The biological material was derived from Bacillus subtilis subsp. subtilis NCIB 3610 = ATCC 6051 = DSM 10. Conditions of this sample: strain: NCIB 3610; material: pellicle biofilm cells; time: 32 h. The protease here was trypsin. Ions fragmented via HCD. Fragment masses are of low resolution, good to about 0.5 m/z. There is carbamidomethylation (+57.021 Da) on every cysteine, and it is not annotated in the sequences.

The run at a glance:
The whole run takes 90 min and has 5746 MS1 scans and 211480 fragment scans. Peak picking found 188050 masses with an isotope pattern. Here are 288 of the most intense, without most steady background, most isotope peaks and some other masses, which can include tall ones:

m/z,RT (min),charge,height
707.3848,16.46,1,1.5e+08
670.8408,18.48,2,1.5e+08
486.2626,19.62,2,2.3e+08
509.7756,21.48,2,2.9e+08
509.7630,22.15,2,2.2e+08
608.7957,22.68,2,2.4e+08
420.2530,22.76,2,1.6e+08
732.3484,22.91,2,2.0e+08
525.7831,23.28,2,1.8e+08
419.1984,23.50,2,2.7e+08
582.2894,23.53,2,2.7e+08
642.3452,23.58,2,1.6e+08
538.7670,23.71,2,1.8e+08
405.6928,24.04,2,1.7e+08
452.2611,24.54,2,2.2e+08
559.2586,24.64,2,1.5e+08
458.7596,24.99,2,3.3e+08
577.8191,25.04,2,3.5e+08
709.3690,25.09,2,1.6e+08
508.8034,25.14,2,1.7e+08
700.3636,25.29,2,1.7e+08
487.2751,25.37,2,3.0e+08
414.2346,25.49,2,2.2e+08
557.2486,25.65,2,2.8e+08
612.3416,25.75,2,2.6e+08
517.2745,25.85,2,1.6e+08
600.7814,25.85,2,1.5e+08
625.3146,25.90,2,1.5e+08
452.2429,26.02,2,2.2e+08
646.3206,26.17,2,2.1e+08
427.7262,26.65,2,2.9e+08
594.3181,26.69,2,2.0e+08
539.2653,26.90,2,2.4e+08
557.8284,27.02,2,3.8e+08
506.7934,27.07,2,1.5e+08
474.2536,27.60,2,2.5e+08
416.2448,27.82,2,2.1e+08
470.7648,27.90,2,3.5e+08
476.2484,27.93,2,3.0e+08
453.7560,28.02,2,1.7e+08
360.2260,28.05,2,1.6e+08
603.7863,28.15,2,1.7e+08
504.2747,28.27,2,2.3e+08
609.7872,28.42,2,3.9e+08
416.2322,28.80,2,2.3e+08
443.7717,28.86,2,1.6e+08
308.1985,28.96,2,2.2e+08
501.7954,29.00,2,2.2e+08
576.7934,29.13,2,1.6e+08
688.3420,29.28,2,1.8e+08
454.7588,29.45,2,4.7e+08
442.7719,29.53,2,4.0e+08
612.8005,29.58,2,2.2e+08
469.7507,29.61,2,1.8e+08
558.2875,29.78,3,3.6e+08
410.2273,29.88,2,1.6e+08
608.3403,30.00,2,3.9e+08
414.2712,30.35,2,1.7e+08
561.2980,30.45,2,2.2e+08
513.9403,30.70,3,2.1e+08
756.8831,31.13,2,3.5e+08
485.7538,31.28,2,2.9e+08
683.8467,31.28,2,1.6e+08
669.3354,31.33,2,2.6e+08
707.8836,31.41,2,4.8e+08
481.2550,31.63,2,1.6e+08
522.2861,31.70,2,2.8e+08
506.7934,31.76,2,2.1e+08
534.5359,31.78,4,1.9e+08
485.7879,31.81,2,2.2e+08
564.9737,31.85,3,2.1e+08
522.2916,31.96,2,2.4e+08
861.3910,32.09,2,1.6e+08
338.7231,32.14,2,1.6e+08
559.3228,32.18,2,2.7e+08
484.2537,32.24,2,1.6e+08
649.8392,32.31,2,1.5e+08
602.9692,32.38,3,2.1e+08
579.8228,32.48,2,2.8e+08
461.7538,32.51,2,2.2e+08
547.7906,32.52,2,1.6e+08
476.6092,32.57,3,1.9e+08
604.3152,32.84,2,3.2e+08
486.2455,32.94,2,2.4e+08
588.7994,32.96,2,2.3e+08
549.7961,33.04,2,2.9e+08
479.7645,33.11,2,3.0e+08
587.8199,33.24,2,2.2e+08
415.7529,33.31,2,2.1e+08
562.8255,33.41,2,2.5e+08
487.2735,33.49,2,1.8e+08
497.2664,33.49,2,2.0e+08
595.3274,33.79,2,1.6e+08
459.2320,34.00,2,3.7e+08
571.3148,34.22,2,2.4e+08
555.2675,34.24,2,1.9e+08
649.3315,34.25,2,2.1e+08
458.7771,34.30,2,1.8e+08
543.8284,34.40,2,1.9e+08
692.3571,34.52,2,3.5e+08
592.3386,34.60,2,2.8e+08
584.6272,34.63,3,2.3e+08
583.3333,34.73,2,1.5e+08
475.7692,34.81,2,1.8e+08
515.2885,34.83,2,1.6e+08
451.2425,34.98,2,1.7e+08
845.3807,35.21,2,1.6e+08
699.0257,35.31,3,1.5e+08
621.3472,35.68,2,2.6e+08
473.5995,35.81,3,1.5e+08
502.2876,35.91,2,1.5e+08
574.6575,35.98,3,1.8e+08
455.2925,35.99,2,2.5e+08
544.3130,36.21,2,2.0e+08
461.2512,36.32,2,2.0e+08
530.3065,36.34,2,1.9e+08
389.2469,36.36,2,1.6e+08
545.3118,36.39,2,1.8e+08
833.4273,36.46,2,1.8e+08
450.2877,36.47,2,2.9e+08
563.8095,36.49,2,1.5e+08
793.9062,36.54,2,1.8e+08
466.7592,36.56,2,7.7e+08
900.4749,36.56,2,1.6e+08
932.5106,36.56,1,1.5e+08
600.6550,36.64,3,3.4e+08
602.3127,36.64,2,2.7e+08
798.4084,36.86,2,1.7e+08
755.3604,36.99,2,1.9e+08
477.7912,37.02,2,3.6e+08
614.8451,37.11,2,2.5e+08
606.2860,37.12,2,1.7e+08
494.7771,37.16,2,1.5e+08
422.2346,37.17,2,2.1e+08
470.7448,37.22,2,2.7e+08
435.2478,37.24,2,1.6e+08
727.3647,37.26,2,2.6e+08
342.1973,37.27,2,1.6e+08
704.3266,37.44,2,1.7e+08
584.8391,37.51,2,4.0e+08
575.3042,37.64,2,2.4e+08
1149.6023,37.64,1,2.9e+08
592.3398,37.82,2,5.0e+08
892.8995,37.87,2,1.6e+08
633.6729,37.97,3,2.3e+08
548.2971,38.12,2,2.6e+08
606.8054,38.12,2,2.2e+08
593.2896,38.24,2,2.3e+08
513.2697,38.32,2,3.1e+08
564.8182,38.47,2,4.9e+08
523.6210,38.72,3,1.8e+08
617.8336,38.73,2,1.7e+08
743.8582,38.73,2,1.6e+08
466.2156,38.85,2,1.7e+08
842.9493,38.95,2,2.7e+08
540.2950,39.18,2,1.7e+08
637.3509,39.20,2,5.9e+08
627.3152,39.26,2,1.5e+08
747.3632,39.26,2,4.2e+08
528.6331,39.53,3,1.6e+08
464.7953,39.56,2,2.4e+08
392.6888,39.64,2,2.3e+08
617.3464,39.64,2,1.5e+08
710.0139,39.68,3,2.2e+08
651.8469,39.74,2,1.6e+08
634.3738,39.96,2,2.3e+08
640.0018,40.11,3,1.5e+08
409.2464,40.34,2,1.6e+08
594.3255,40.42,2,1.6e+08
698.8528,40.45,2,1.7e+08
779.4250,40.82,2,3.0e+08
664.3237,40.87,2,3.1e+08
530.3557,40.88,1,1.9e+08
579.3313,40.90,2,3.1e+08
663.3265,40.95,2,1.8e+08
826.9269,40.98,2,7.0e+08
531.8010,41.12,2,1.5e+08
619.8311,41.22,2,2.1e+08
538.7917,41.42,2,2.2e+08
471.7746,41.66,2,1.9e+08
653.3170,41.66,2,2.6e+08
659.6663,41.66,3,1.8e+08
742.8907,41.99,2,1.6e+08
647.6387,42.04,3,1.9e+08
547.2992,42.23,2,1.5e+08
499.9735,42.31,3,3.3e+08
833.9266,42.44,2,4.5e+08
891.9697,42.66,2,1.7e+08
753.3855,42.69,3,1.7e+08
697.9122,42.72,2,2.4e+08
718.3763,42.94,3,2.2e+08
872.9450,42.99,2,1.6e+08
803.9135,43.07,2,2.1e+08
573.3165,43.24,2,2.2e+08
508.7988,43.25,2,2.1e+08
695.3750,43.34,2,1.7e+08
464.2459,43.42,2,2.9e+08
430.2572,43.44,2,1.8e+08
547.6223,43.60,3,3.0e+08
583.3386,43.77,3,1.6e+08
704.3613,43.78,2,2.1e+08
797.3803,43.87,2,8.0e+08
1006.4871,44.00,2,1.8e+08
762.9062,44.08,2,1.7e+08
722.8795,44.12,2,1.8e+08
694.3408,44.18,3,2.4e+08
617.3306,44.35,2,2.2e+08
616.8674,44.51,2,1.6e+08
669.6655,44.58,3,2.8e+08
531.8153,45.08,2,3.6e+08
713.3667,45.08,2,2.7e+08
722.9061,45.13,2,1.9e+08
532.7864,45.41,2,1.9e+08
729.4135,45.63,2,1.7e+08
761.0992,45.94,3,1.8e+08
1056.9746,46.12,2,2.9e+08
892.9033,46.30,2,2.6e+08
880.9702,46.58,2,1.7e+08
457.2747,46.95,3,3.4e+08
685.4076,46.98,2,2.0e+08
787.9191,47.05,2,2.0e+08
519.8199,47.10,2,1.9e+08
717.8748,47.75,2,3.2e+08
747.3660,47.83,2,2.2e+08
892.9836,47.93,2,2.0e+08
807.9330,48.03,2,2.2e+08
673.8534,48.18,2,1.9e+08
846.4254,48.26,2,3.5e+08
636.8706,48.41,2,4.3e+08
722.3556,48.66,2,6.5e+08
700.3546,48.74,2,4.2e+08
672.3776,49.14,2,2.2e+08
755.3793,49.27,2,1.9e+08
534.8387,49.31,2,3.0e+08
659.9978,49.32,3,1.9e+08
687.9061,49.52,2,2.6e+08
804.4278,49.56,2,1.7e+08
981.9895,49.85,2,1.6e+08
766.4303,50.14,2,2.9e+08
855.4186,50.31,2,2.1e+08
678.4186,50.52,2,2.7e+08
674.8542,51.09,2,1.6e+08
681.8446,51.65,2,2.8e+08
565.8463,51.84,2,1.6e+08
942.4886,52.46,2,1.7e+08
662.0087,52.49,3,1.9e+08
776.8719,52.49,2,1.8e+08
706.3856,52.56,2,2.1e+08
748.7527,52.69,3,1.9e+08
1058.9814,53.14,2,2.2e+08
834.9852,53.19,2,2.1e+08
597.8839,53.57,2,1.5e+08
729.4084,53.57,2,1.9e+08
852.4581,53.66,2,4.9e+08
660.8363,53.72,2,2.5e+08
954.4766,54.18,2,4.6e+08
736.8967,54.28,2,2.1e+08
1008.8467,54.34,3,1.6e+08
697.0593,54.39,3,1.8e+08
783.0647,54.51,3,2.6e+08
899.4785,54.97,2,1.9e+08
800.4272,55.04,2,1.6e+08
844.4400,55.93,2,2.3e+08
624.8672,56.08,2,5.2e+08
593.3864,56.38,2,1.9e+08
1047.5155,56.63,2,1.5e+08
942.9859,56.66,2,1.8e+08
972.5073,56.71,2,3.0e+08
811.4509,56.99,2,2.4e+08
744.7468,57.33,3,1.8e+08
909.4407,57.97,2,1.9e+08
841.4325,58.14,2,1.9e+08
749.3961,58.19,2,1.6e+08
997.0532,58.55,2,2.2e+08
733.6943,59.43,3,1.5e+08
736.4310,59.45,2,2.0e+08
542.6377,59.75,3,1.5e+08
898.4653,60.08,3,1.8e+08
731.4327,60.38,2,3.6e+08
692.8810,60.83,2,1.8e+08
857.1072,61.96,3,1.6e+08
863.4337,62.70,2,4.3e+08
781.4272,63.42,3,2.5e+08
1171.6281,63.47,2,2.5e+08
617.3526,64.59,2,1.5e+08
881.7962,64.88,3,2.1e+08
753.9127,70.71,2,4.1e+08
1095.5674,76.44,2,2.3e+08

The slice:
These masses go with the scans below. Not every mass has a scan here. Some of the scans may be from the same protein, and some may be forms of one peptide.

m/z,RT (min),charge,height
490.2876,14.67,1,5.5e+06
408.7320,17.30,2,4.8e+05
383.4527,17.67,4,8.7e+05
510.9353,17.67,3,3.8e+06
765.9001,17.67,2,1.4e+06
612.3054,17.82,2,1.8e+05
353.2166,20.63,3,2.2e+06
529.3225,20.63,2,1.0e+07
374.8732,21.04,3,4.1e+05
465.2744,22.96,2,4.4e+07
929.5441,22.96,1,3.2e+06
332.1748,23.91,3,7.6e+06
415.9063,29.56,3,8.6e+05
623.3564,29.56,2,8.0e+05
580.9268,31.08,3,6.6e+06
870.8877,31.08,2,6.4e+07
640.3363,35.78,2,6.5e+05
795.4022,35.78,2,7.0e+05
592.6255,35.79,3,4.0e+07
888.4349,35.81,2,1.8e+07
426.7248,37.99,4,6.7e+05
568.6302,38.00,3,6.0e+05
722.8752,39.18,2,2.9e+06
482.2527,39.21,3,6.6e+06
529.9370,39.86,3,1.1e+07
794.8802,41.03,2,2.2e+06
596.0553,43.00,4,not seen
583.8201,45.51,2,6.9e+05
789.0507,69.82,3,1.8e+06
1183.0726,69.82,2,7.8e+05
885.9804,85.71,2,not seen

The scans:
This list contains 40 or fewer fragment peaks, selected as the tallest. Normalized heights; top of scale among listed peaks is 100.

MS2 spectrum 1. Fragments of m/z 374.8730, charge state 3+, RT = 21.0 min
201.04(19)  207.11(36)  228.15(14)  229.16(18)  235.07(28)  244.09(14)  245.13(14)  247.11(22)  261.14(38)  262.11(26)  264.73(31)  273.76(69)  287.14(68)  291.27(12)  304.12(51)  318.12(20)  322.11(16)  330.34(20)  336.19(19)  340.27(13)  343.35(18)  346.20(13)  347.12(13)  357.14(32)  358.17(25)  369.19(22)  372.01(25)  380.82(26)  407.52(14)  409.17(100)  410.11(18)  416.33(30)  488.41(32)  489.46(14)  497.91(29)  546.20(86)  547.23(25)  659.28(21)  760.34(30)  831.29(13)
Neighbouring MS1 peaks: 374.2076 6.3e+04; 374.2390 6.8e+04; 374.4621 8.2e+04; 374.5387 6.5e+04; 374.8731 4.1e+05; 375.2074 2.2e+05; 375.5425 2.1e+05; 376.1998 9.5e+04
Assigned peaks:
322.11,y2 +FR
409.17,y3 +S
546.20,y4 +H
273.76,y4 2+
659.28,y5 +I
330.34,y5 2+
760.34,y6 +T
380.82,y6 2+
831.29,y7 +A
416.33,y7 2+
497.91,y8 2+ +Y
304.12,y2-H2O
346.20,b3-NH3
369.19,precursor-H2O 3+
410.11,y3 isotope
547.23,y4 isotope
Suggested sequence: KYATIHSFR - confident
From: Sporulation-control protein spo0M (spo0M, P71088)

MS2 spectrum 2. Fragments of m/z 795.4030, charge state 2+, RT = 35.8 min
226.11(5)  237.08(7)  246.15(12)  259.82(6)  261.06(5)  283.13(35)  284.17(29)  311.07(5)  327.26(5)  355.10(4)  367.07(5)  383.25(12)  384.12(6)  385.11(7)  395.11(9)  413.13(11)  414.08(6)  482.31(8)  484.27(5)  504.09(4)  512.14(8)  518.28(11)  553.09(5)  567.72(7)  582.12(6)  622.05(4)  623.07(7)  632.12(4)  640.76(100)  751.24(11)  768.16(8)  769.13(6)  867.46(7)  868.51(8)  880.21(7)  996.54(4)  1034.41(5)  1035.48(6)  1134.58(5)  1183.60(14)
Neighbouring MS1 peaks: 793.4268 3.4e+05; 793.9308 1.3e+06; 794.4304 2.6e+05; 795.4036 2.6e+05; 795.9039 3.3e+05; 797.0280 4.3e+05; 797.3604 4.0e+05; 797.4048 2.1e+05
Assigned peaks:
246.15,y2 +VK
383.25,y3 +H
482.31,y4 +V
867.46,y8
996.54,y9 +E
640.76,y12 2+ +PGE
311.07,b2 +YF
283.13,a2
Suggested sequence: YFPGEEVQGTVHVK - confident
From: Sporulation-control protein spo0M (spo0M, P71088)

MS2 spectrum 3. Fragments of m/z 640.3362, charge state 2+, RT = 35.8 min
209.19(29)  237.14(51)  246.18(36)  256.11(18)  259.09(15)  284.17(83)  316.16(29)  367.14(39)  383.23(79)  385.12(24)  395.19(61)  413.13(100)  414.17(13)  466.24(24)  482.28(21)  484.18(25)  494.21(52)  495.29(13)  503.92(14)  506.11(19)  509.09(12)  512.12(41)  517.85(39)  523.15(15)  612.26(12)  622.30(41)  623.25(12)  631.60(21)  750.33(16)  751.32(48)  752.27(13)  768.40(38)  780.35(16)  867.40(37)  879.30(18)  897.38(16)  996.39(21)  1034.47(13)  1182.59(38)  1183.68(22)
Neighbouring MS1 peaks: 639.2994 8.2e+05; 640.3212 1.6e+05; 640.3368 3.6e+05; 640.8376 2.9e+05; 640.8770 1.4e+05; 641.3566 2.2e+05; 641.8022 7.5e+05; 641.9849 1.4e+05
Compared with scan 2, the neutral mass is about 310.13 Da lighter. The two peak together, so the shorter may have broken off the longer in the ion source. The peaks in common include scan 2's y2, y3, y4, y8 and y9.
Assigned peaks:
246.18,y2 +VK
383.23,y3 +H
482.28,y4 +V
768.40,y7 +QGT
867.40,y8 +V
996.39,y9 +E
1182.59,y11 +GE
284.17,b3 +PGE
413.13,b4 +E
512.12,b5 +V
897.38,b9
1034.47,b10 +H
517.85,b10 2+
750.33,y7-H2O
395.19,b4-H2O
494.21,b5-H2O
622.30,b6-H2O
780.35,b8-H2O
879.30,b9-H2O
256.11,a3
385.12,a4
484.18,a5
612.26,a6
631.60,precursor-H2O 2+
414.17,b4 isotope
495.29,b5-H2O isotope
1183.68,y11 isotope
Suggested sequence: PGEEVQGTVHVK - confident
From: Sporulation-control protein spo0M (spo0M, P71088)

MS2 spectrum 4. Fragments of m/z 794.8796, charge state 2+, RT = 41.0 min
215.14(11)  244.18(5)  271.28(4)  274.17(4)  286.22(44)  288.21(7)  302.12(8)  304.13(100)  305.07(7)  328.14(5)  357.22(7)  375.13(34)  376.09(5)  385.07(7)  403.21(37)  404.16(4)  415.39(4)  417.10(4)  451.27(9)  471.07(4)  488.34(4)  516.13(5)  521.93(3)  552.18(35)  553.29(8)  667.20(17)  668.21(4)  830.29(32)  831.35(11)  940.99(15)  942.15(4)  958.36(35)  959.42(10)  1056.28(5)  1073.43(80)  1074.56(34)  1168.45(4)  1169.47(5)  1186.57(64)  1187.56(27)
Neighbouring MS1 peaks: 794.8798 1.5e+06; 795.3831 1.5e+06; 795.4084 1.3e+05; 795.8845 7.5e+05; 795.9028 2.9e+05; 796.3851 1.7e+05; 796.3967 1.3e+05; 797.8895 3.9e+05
Assigned peaks:
288.21,y2 +IR
451.27,y3 +Y
552.18,y4 +T
667.20,y5 +D
830.29,y6 +Y
958.36,y7 +Q
1073.43,y8 +D
1186.57,y9 +I
304.13,b3 +TSD
403.21,b4 +V
516.13,b5 +I
1056.28,y8-NH3
1168.45,y9-H2O
1169.47,y9-NH3
286.22,b3-H2O
385.07,b4-H2O
375.13,a4
488.34,a5
404.16,b4 isotope
553.29,y4 isotope
668.21,y5 isotope
831.35,y6 isotope
959.42,y7 isotope
1074.56,y8 isotope
1187.56,y9 isotope
Suggested sequence: TSDVIDQYDTYIR - confident
From: UPF0603 protein YdjH (ydjH, O35004)

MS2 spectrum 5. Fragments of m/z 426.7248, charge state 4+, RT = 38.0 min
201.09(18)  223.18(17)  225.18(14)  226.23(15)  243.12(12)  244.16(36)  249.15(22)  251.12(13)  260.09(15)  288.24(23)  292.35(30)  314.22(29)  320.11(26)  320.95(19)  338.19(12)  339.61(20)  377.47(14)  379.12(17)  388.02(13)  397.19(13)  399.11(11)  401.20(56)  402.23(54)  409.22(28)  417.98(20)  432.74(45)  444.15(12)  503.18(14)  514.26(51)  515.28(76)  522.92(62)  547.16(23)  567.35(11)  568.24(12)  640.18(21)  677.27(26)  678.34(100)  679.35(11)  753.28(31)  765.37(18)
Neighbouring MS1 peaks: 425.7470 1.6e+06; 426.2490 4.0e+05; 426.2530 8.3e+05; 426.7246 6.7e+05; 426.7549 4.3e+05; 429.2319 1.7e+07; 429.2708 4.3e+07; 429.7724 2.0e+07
Assigned peaks:
244.16,y2 +PK
503.18,y4 +QM
640.18,y5 +H
753.28,y6 +L
377.47,y6 2+
522.92,y8 2+ +YQ
260.09,b2 +MK
547.16,b4 +WT
401.20,b9 3+
Suggested sequence: MKWTIYQLHQMPK - confident
From: Uncharacterized protein YlbN (ylbN, O34445)

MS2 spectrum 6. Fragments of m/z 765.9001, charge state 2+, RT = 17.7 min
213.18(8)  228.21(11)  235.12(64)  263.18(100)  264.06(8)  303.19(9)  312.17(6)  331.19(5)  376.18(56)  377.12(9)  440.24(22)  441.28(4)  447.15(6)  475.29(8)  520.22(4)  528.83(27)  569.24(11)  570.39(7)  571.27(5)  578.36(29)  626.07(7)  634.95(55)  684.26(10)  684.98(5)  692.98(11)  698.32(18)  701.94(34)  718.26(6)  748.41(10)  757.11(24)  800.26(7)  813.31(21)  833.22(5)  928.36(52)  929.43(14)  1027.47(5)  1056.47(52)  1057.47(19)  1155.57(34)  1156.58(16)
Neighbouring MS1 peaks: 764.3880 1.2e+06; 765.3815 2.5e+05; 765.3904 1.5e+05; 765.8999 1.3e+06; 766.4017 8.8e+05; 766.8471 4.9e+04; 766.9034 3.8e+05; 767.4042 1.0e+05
Assigned peaks:
303.19,y2 +RK
440.24,y3 +H
569.24,y4 +E
698.32,y5 +E
813.31,y6 +D
928.36,y7 +D
1056.47,y8 +K
528.83,y8 2+
1155.57,y9 +V
578.36,y9 2+
634.95,y10 2+ +I
263.18,b2 +YV
376.18,b3 +I
475.29,b4 +V
718.26,b6 +KD
692.98,b11 2+
235.12,a2
447.15,a4
757.11,precursor-H2O 2+
377.12,b3 isotope
441.28,y3 isotope
929.43,y7 isotope
1057.47,y8 isotope
1156.58,y9 isotope
Suggested sequence: YVIVKDDEEHRK - confident
From: Sporulation-control protein spo0M (spo0M, P71088)

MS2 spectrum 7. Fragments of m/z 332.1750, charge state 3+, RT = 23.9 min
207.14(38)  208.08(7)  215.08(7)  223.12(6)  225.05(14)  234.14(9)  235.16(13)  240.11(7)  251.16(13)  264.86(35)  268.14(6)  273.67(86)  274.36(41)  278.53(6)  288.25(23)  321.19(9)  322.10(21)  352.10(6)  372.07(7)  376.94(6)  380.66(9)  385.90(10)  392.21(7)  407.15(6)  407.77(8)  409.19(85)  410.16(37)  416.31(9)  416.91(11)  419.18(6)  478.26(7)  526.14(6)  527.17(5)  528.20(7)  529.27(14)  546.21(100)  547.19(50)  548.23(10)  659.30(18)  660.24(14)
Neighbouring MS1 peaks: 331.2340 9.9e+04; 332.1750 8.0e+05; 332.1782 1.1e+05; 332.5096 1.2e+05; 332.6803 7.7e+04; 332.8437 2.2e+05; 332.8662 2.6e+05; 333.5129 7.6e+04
Compared with scan 1, the neutral mass is about 128.09 Da lighter. Shared peaks include scan 1's y2, y3, y4, y4 2+, y5, y6 2+ and y7 2+.
Assigned peaks:
322.10,y2 +FR
409.19,y3 +S
546.21,y4 +H
273.67,y4 2+
659.30,y5 +I
380.66,y6 2+ +T
416.31,y7 2+ +A
235.16,b2 +YA
225.05,b4 2+ +TI
392.21,y3-NH3
528.20,y4-H2O
321.19,y5-H2O 2+
407.15,y7-H2O 2+
207.14,a2
Suggested sequence: YATIHSFR - confident
From: Sporulation-control protein spo0M (spo0M, P71088)

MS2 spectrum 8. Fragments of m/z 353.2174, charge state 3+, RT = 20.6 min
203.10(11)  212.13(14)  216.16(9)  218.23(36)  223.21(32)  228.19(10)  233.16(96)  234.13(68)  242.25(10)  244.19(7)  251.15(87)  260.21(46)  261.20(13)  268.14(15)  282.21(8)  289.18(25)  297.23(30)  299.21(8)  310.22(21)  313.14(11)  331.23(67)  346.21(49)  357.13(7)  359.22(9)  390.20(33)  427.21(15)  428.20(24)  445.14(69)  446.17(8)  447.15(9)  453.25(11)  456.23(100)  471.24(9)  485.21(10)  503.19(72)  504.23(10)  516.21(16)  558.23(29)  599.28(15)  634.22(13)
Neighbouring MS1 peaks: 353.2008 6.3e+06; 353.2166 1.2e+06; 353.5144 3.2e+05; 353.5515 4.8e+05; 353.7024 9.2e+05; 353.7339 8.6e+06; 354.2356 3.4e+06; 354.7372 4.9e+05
Assigned peaks:
218.23,y2 +AK
289.18,y3 +A
346.21,y4 +G
516.21,y6 +GI
242.25,b2 +KL
313.14,b3 +A
471.24,b5 +AS
599.28,b7 +AG
357.13,b8 2+ +I
456.23,b11 2+ +GAA
453.25,b5-H2O
Suggested sequence: KLAASAGIGAAK - confident
From: Sporulation-control protein spo0M (spo0M, P71088)

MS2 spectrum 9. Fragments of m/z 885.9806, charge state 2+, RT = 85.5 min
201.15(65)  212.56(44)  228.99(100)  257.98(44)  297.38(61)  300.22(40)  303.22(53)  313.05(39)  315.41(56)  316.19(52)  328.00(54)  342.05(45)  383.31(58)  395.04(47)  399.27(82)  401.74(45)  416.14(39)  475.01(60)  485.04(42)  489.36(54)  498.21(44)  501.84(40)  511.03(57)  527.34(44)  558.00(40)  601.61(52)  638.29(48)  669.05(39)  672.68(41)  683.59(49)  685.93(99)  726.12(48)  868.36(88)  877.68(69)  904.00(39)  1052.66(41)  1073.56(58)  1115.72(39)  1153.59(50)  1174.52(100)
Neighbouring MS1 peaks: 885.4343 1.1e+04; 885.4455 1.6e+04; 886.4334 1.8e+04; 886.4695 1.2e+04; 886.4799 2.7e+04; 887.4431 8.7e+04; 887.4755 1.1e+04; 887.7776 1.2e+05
Assigned peaks:
489.36,y5
1073.56,y10
1174.52,y11 +T
228.99,b2 +VE
328.00,b3 +V
399.27,b4 +A
498.21,b5 +V
201.15,a2
300.22,a3
Suggested sequence: VEVAVVTDLDIQGGIDK - fairly confident
From: Sporulation-control protein spo0M (spo0M, P71088)

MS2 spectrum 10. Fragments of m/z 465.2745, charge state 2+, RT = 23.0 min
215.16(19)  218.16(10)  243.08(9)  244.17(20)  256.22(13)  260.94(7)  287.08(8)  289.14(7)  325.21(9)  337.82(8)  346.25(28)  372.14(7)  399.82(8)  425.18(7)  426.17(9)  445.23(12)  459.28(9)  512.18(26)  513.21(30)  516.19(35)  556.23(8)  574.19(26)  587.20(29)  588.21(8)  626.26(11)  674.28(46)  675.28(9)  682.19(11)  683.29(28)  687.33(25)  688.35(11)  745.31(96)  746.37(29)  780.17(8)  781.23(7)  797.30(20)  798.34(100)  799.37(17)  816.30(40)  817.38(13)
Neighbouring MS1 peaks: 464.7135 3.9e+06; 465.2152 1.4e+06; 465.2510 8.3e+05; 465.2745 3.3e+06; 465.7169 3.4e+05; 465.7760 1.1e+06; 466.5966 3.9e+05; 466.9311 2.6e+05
Against scan 8, this peptide measures about 128.10 Da lighter. The peaks in common include that scan's y2, y3, y4 and y6.
Assigned peaks:
218.16,y2 +AK
289.14,y3 +A
346.25,y4 +G
459.28,y5 +I
516.19,y6 +G
587.20,y7 +A
674.28,y8 +S
337.82,y8 2+
745.31,y9 +A
816.30,y10 +A
256.22,b3 +LAA
399.82,y10-H2O 2+
325.21,b4-H2O
588.21,y7 isotope
675.28,y8 isotope
746.37,y9 isotope
817.38,y10 isotope
Suggested sequence: LAASAGIGAAK - confident
From: Sporulation-control protein spo0M (spo0M, P71088)

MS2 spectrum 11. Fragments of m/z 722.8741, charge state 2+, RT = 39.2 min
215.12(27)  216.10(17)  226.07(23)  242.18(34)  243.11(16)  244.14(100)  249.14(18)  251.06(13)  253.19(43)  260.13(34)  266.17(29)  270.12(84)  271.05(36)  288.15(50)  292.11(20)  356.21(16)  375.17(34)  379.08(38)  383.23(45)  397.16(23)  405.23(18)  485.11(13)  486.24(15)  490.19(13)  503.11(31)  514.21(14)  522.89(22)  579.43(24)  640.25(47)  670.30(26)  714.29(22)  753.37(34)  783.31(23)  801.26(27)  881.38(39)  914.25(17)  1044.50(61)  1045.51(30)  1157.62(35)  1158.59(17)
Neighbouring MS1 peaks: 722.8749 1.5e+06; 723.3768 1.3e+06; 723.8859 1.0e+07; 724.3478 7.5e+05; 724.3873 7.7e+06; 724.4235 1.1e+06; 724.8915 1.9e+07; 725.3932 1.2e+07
Compared with scan 5, the neutral mass is about 259.14 Da lighter. The peaks in common include that scan's y2, y4, y5, y6 and y8 2+. Moved by the same mass: that scan's b4 to 288.15 (b2 here).
Assigned peaks:
244.14,y2 +PK
375.17,y3 +M
503.11,y4 +Q
640.25,y5 +H
753.37,y6 +L
881.38,y7 +Q
1044.50,y8 +Y
522.89,y8 2+
1157.62,y9 +I
579.43,y9 2+
288.15,b2 +WT
226.07,y2-H2O
486.24,y4-NH3
270.12,b2-H2O
383.23,b3-H2O
260.13,a2
1045.51,y8 isotope
1158.59,y9 isotope
Suggested sequence: WTIYQLHQMPK - confident
From: Uncharacterized protein YlbN (ylbN, O34445)

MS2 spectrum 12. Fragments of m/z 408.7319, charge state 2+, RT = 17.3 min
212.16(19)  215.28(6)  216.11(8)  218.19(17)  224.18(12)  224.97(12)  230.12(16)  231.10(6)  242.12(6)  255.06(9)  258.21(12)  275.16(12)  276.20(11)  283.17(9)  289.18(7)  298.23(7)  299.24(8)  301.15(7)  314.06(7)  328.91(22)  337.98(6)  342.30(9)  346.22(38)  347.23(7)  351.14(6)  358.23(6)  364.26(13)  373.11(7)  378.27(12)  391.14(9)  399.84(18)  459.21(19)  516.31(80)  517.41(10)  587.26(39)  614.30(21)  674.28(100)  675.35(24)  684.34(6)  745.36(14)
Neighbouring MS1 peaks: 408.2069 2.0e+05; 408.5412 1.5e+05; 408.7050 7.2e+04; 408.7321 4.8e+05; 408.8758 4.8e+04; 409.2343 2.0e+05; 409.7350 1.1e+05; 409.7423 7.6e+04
Against scan 10, the neutral mass is about 113.09 Da lighter. Shared peaks include scan 10's y2, y3, y4, y5, y6, y7, y8 and y9.
Assigned peaks:
218.19,y2 +AK
289.18,y3 +A
346.22,y4 +G
459.21,y5 +I
516.31,y6 +G
587.26,y7 +A
674.28,y8 +S
745.36,y9 +A
373.11,y9 2+
230.12,b3 +AAS
301.15,b4 +A
358.23,b5 +G
212.16,b3-H2O
283.17,b4-H2O
399.84,precursor-H2O 2+
517.41,y6 isotope
675.35,y8 isotope
Suggested sequence: AASAGIGAAK - confident
From: Sporulation-control protein spo0M (spo0M, P71088)

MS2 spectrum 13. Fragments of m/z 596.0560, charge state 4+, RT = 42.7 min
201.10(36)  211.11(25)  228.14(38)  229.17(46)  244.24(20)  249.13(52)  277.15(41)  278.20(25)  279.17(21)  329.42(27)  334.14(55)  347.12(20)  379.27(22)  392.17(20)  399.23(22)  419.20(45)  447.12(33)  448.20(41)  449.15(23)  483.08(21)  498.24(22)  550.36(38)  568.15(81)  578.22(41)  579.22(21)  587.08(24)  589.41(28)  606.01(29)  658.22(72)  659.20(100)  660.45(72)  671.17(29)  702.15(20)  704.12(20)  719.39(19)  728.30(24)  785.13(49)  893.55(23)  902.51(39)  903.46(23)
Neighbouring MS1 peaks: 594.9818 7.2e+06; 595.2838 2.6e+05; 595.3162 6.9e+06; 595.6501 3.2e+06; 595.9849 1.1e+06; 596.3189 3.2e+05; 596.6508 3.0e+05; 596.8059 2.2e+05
Relative to scan 9, this peptide measures about 610.25 Da heavier. The peaks in common include that scan's b2, b4 and b5.
Assigned peaks:
379.27,y6 2+
550.36,y10 2+
671.17,y12 2+ +IQ
728.30,y13 2+ +D
785.13,y14 2+ +L
229.17,b2 +VE
399.23,b4 +VA
498.24,b5 +V
578.22,b11 2+
719.39,y13-H2O 2+
211.11,b2-H2O
201.10,a2
Suggested sequence: VEVAVVTDLDIQGGIDKSDHDR - fairly confident
From: Sporulation-control protein spo0M (spo0M, P71088)

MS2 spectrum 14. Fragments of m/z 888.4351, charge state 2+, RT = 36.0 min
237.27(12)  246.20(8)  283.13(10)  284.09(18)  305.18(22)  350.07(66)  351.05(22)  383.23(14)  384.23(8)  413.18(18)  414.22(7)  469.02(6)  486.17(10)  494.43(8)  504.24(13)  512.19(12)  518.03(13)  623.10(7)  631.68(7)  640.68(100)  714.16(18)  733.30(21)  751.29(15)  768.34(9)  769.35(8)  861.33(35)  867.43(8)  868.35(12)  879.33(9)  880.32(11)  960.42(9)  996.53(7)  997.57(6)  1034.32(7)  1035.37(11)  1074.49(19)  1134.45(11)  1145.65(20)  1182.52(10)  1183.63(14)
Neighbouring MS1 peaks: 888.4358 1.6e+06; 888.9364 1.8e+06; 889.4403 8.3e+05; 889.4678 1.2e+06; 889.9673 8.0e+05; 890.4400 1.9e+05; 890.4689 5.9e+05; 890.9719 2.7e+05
Compared with scan 2, this peptide measures about 186.06 Da heavier. Recurring here: scan 2's y2, y3, y8 and y9.
Assigned peaks:
246.20,y2 +VK
383.23,y3 +H
768.34,y7
867.43,y8 +V
996.53,y9 +E
1182.52,y11 +GE
714.16,y13 2+ +FP
350.07,b3 +DAY
751.29,y7-NH3
469.02,a4
640.68,y12 2+ or y6
879.33,precursor-H2O 2+
351.05,b3 isotope
Suggested sequence: DAYFPGEEVQGTVHVK - confident
From: Sporulation-control protein spo0M (spo0M, P71088)

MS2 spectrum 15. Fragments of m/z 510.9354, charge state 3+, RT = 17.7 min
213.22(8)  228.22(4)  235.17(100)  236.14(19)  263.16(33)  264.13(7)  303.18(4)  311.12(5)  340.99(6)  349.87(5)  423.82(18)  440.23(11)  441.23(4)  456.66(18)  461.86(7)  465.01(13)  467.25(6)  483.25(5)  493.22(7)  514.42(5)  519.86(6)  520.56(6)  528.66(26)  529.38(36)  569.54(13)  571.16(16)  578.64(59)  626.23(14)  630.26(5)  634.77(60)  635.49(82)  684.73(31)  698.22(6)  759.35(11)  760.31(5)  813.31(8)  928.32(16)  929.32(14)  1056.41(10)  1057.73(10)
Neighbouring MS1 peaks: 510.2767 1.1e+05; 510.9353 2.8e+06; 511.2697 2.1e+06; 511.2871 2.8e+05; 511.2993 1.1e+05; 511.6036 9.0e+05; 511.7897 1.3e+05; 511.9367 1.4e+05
The same neutral mass as scan 6, in a different charge state and at about the same time. Recurring here: that scan's y3, y5, y6, y7, y8, y8 2+, y9 2+ and y10 2+.
Assigned peaks:
303.18,y2 +RK
440.23,y3 +H
698.22,y5 +EE
349.87,y5 2+
813.31,y6 +D
928.32,y7 +D
465.01,y7 2+
1056.41,y8 +K
528.66,y8 2+
578.64,y9 2+ +V
634.77,y10 2+ +I
423.82,y10 3+
684.73,y11 2+ +V
263.16,b2 +YV
519.86,y8-H2O 2+
235.17,a2
626.23,y10-NH3 2+ or y10-H2O 2+
441.23,y3 isotope
Suggested sequence: YVIVKDDEEHRK - confident
From: Sporulation-control protein spo0M (spo0M, P71088)

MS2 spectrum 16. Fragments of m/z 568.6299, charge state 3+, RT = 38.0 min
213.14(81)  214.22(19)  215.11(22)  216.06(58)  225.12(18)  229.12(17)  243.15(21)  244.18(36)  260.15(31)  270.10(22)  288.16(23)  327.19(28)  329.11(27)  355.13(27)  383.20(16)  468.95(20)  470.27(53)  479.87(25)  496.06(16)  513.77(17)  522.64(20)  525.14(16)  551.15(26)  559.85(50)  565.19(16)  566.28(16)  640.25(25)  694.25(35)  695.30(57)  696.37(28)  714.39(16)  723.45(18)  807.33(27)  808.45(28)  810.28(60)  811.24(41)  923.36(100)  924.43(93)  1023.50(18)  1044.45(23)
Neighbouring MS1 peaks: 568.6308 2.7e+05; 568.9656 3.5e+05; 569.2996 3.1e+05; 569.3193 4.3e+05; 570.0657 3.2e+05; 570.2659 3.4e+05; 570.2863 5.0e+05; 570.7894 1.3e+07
Same neutral mass as scan 5, in a different charge state and at about the same time. The peaks in common include scan 5's b2, y2, y5 and y8 2+.
Assigned peaks:
244.18,y2 +PK
640.25,y5 +HQM
1044.45,y8 +YQL
522.64,y8 2+
525.14,y12 3+
260.15,b2 +MK
Suggested sequence: MKWTIYQLHQMPK - fairly confident
From: Uncharacterized protein YlbN (ylbN, O34445)

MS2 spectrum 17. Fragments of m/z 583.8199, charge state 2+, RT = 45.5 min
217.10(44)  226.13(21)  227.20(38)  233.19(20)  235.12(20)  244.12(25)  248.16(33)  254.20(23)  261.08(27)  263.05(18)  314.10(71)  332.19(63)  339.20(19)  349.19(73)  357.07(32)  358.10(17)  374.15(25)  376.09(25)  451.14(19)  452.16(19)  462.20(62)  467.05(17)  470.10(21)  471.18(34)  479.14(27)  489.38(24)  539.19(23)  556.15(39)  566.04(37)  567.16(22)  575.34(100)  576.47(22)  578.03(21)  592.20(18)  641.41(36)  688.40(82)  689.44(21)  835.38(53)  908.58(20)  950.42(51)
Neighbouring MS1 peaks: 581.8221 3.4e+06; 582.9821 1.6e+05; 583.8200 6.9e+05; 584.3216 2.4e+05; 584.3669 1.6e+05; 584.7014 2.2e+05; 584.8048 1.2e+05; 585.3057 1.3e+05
Assigned peaks:
248.16,y2 +TK
349.19,y3 +T
462.20,y4 +I
575.34,y5 +I
688.40,y6 +I
835.38,y7 +F
950.42,y8 +D
217.10,b2 +DT
479.14,b4 +DF
592.20,b5 +I
314.10,b3-H2O
451.14,a4
332.19,b3 or y3-NH3
576.47,y5 isotope
689.44,y6 isotope
Suggested sequence: DTDFIIITTK - confident
From: UPF0603 protein YdjH (ydjH, O35004)

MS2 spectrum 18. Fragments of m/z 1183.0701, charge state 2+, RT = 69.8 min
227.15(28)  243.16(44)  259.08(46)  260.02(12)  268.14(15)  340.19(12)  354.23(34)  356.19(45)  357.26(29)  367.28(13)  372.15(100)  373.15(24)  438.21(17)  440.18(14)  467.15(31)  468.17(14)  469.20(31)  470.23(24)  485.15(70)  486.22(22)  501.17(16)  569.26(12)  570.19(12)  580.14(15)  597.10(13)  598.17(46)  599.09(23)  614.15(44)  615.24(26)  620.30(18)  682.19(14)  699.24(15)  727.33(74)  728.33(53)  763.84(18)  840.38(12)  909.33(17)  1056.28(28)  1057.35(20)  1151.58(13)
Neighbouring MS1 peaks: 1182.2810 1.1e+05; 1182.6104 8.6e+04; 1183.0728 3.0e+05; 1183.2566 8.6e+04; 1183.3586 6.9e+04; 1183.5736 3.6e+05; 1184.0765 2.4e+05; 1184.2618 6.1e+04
Assigned peaks:
620.30,y5
909.33,y7 +CE
1056.28,y8 +F
259.08,b2 +EE
372.15,b3 +I
485.15,b4 +L
598.17,b5 +L
727.33,b6 +E
840.38,b7 +I
467.15,b4-H2O
373.15,b3 isotope
486.22,b4 isotope
599.09,b5 isotope
1057.35,y8 isotope
Suggested sequence: EEILLEIPMQIFCESEQEK - confident
From: Uncharacterized protein YlbN (ylbN, O34445)

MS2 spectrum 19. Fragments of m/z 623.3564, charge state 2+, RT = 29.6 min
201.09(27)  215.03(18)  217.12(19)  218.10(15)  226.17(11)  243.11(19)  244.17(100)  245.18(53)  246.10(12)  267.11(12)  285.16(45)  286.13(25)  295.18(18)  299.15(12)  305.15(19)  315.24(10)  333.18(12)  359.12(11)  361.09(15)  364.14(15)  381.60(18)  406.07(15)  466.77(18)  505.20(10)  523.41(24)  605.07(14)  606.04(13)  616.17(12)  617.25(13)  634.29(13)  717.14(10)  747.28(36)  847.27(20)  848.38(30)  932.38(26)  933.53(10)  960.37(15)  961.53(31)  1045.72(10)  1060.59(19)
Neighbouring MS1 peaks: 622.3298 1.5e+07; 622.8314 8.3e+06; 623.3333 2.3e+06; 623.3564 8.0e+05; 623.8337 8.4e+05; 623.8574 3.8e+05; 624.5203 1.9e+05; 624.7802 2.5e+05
Assigned peaks:
218.10,y2 +AK
305.15,y3 +S
505.20,y5 +SL
634.29,y6 +E
747.28,y7 +L
932.38,y9 +GK
466.77,y9 2+
1045.72,y10 +I
523.41,y10 2+
201.09,b2 +AE
617.25,y6-NH3
933.53,y9 isotope
Suggested sequence: AEIGKLESLSAK - confident
From: UPF0603 protein YdjH (ydjH, O35004)

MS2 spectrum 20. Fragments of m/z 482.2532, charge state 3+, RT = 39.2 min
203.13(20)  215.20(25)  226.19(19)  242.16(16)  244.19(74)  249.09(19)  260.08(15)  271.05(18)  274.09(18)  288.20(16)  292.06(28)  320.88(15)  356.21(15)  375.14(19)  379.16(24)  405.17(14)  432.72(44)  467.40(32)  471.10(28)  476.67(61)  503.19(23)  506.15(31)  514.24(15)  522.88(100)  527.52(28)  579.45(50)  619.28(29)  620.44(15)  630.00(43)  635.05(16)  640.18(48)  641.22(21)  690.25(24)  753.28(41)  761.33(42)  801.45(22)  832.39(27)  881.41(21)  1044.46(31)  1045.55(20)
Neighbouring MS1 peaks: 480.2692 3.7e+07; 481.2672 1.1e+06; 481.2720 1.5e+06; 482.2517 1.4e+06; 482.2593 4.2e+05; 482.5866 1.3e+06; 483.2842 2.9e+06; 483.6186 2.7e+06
Same neutral mass as scan 11, at another charge and at about the same time. Shared peaks include that scan's y3, y4, y5, y6, y7, y8, y8 2+ and y9 2+.
Assigned peaks:
244.19,y2 +PK
375.14,y3 +M
503.19,y4 +Q
640.18,y5 +H
320.88,y5 2+
753.28,y6 +L
881.41,y7 +Q
1044.46,y8 +Y
522.88,y8 2+
579.45,y9 2+ +I
630.00,y10 2+ +T
288.20,b2 +WT
226.19,y2-H2O
260.08,a2
641.22,y5 isotope
1045.55,y8 isotope
Suggested sequence: WTIYQLHQMPK - confident
From: Uncharacterized protein YlbN (ylbN, O34445)

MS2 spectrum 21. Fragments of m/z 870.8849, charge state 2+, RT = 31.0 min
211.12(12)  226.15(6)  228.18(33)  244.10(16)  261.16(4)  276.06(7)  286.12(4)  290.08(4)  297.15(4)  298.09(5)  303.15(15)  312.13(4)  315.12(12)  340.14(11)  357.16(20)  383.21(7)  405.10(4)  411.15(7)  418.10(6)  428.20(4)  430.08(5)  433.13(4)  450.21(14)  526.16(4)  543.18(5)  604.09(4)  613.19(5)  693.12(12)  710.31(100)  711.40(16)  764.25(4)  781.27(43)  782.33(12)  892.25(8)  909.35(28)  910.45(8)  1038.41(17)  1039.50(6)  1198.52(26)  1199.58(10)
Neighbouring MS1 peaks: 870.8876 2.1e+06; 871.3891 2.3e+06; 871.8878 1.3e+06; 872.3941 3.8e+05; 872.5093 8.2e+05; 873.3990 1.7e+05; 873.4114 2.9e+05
Assigned peaks:
303.15,y2 +QR
450.21,y3 +F
613.19,y4 +Y
710.31,y5 +P
781.27,y6 +A
909.35,y7 +Q
1038.41,y8 +E
1198.52,y9 +C
228.18,b2 +LN
357.16,b3 +E
428.20,b4 +A
543.18,b5 +D
286.12,y2-NH3
433.13,y3-NH3
764.25,y6-NH3
211.12,b2-NH3
340.14,b3-NH3
411.15,b4-NH3
526.16,b5-NH3
711.40,y5 isotope
782.33,y6 isotope
910.45,y7 isotope
1039.50,y8 isotope
1199.58,y9 isotope
Suggested sequence: LNEADCEQAPYFQR - confident
From: Sporulation-control protein spo0M (spo0M, P71088)

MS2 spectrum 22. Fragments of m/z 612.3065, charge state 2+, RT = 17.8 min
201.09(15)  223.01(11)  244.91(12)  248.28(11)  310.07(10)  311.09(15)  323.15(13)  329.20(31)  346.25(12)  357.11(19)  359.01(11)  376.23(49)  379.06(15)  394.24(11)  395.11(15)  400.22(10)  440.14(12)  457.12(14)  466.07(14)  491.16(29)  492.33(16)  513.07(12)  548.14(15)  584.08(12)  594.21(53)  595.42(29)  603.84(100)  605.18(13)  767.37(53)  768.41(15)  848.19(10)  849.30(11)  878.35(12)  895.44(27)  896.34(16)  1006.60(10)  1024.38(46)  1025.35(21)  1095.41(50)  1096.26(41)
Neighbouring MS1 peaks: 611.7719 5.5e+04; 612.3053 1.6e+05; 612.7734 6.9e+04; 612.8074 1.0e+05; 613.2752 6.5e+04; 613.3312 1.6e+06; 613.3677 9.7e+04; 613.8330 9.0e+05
Assigned peaks:
376.23,y3 +NSR
491.16,y4 +D
767.37,y6 +YL
895.44,y7 +Q
1024.38,y8 +E
1095.41,y9 +A
548.14,y9 2+
329.20,b3 +KAE
457.12,b4 +Q
848.19,b7 +YLD
878.35,y7-NH3
311.09,b3-H2O
440.14,b4-NH3
768.41,y6 isotope
896.34,y7 isotope
1025.35,y8 isotope
1096.26,y9 isotope
Suggested sequence: KAEQYLDNSR - confident
From: UPF0603 protein YdjH (ydjH, O35004)

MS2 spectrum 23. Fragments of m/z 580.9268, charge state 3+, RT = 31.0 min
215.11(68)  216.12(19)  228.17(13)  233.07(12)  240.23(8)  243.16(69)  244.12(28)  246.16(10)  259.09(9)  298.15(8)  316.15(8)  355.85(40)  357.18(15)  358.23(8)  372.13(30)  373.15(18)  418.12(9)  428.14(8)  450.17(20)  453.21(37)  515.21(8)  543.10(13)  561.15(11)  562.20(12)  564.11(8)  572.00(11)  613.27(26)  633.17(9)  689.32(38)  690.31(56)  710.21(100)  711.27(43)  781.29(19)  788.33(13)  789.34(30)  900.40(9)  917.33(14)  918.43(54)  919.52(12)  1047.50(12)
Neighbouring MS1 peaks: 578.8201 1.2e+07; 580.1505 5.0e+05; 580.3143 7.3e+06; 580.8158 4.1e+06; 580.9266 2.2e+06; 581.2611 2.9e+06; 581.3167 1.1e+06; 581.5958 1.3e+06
The same neutral mass as scan 21, at another charge and at about the same time. Shared peaks include that scan's b2, b3, b4, b5, y3, y4, y5 and y6.
Assigned peaks:
450.17,y3 +FQR
613.27,y4 +Y
710.21,y5 +P
355.85,y5 2+
781.29,y6 +A
228.17,b2 +LN
357.18,b3 +E
428.14,b4 +A
543.10,b5 +D
515.21,a5
711.27,y5 isotope
Suggested sequence: LNEADCEQAPYFQR - confident
From: Sporulation-control protein spo0M (spo0M, P71088)

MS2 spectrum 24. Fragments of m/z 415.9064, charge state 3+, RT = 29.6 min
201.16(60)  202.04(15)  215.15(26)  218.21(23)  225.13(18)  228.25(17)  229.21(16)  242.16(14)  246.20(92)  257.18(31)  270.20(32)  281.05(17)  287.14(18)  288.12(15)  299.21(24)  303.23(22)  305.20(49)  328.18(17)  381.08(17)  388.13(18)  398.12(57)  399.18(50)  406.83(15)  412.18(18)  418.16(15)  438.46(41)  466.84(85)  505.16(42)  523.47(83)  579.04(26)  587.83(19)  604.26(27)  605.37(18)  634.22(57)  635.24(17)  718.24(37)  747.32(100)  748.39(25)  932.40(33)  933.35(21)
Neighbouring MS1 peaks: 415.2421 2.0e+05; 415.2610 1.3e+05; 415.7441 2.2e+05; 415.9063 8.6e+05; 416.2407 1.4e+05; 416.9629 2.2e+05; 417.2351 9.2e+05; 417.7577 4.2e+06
Same neutral mass as scan 19, at another charge and at about the same time. The peaks in common include scan 19's y2, y3, y5, y6, y7, y9, y9 2+ and y10 2+.
Assigned peaks:
218.21,y2 +AK
305.20,y3 +S
418.16,y4 +L
505.16,y5 +S
634.22,y6 +E
747.32,y7 +L
438.46,y8 2+ +K
932.40,y9 +G
466.84,y9 2+
523.47,y10 2+ +I
587.83,y11 2+ +E
201.16,b2 +AE
635.24,y6 isotope
748.39,y7 isotope
933.35,y9 isotope
Suggested sequence: AEIGKLESLSAK - confident
From: UPF0603 protein YdjH (ydjH, O35004)

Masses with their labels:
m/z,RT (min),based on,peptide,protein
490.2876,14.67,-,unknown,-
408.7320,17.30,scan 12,AASAGIGAAK,spo0M
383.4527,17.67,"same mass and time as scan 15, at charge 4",YVIVKDDEEHRK,spo0M
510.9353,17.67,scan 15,YVIVKDDEEHRK,spo0M
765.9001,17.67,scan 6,YVIVKDDEEHRK,spo0M
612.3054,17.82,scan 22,KAEQYLDNSR,ydjH
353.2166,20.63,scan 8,KLAASAGIGAAK,spo0M
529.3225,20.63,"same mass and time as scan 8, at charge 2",KLAASAGIGAAK,spo0M
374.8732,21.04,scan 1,KYATIHSFR,spo0M
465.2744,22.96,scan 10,LAASAGIGAAK,spo0M
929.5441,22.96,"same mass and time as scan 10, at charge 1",LAASAGIGAAK,spo0M
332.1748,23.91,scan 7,YATIHSFR,spo0M
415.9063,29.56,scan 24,AEIGKLESLSAK,ydjH
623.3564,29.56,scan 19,AEIGKLESLSAK,ydjH
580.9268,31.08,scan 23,LNEADCEQAPYFQR,spo0M
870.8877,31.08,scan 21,LNEADCEQAPYFQR,spo0M
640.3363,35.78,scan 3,PGEEVQGTVHVK,spo0M
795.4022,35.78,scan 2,YFPGEEVQGTVHVK,spo0M
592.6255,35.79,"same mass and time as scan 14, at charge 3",DAYFPGEEVQGTVHVK,spo0M
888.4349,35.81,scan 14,DAYFPGEEVQGTVHVK,spo0M
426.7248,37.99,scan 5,MKWTIYQLHQMPK,ylbN
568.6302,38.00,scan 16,MKWTIYQLHQMPK,ylbN
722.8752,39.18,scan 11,WTIYQLHQMPK,ylbN
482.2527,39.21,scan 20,WTIYQLHQMPK,ylbN
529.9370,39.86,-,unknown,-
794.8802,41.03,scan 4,TSDVIDQYDTYIR,ydjH
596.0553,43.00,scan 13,VEVAVVTDLDIQGGIDKSDHDR,spo0M
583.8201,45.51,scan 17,DTDFIIITTK,ydjH
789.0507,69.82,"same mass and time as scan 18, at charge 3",EEILLEIPMQIFCESEQEK,ylbN
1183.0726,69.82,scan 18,EEILLEIPMQIFCESEQEK,ylbN
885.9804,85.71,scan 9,VEVAVVTDLDIQGGIDK,spo0M

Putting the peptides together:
- Scans 1, 2, 3, 6, 7, 8, 9, 10, 12, 13, 14, 15, 21 and 23: 12 peptides of Sporulation-control protein spo0M (spo0M, P71088). These scans cover residues 6-17, 25-40, 59-78, 110-131 and 154-167 of its 258 residues.
- Scans 4, 17, 19, 22 and 24: 4 peptides of UPF0603 protein YdjH (ydjH, O35004). These scans cover residues 46-57, 63-72, 114-123 and 208-220 of its 254 residues.
- Scans 5, 11, 16, 18 and 20: 3 peptides of Uncharacterized protein YlbN (ylbN, O34445). These scans cover residues 1-13 and 115-133 of its 172 residues.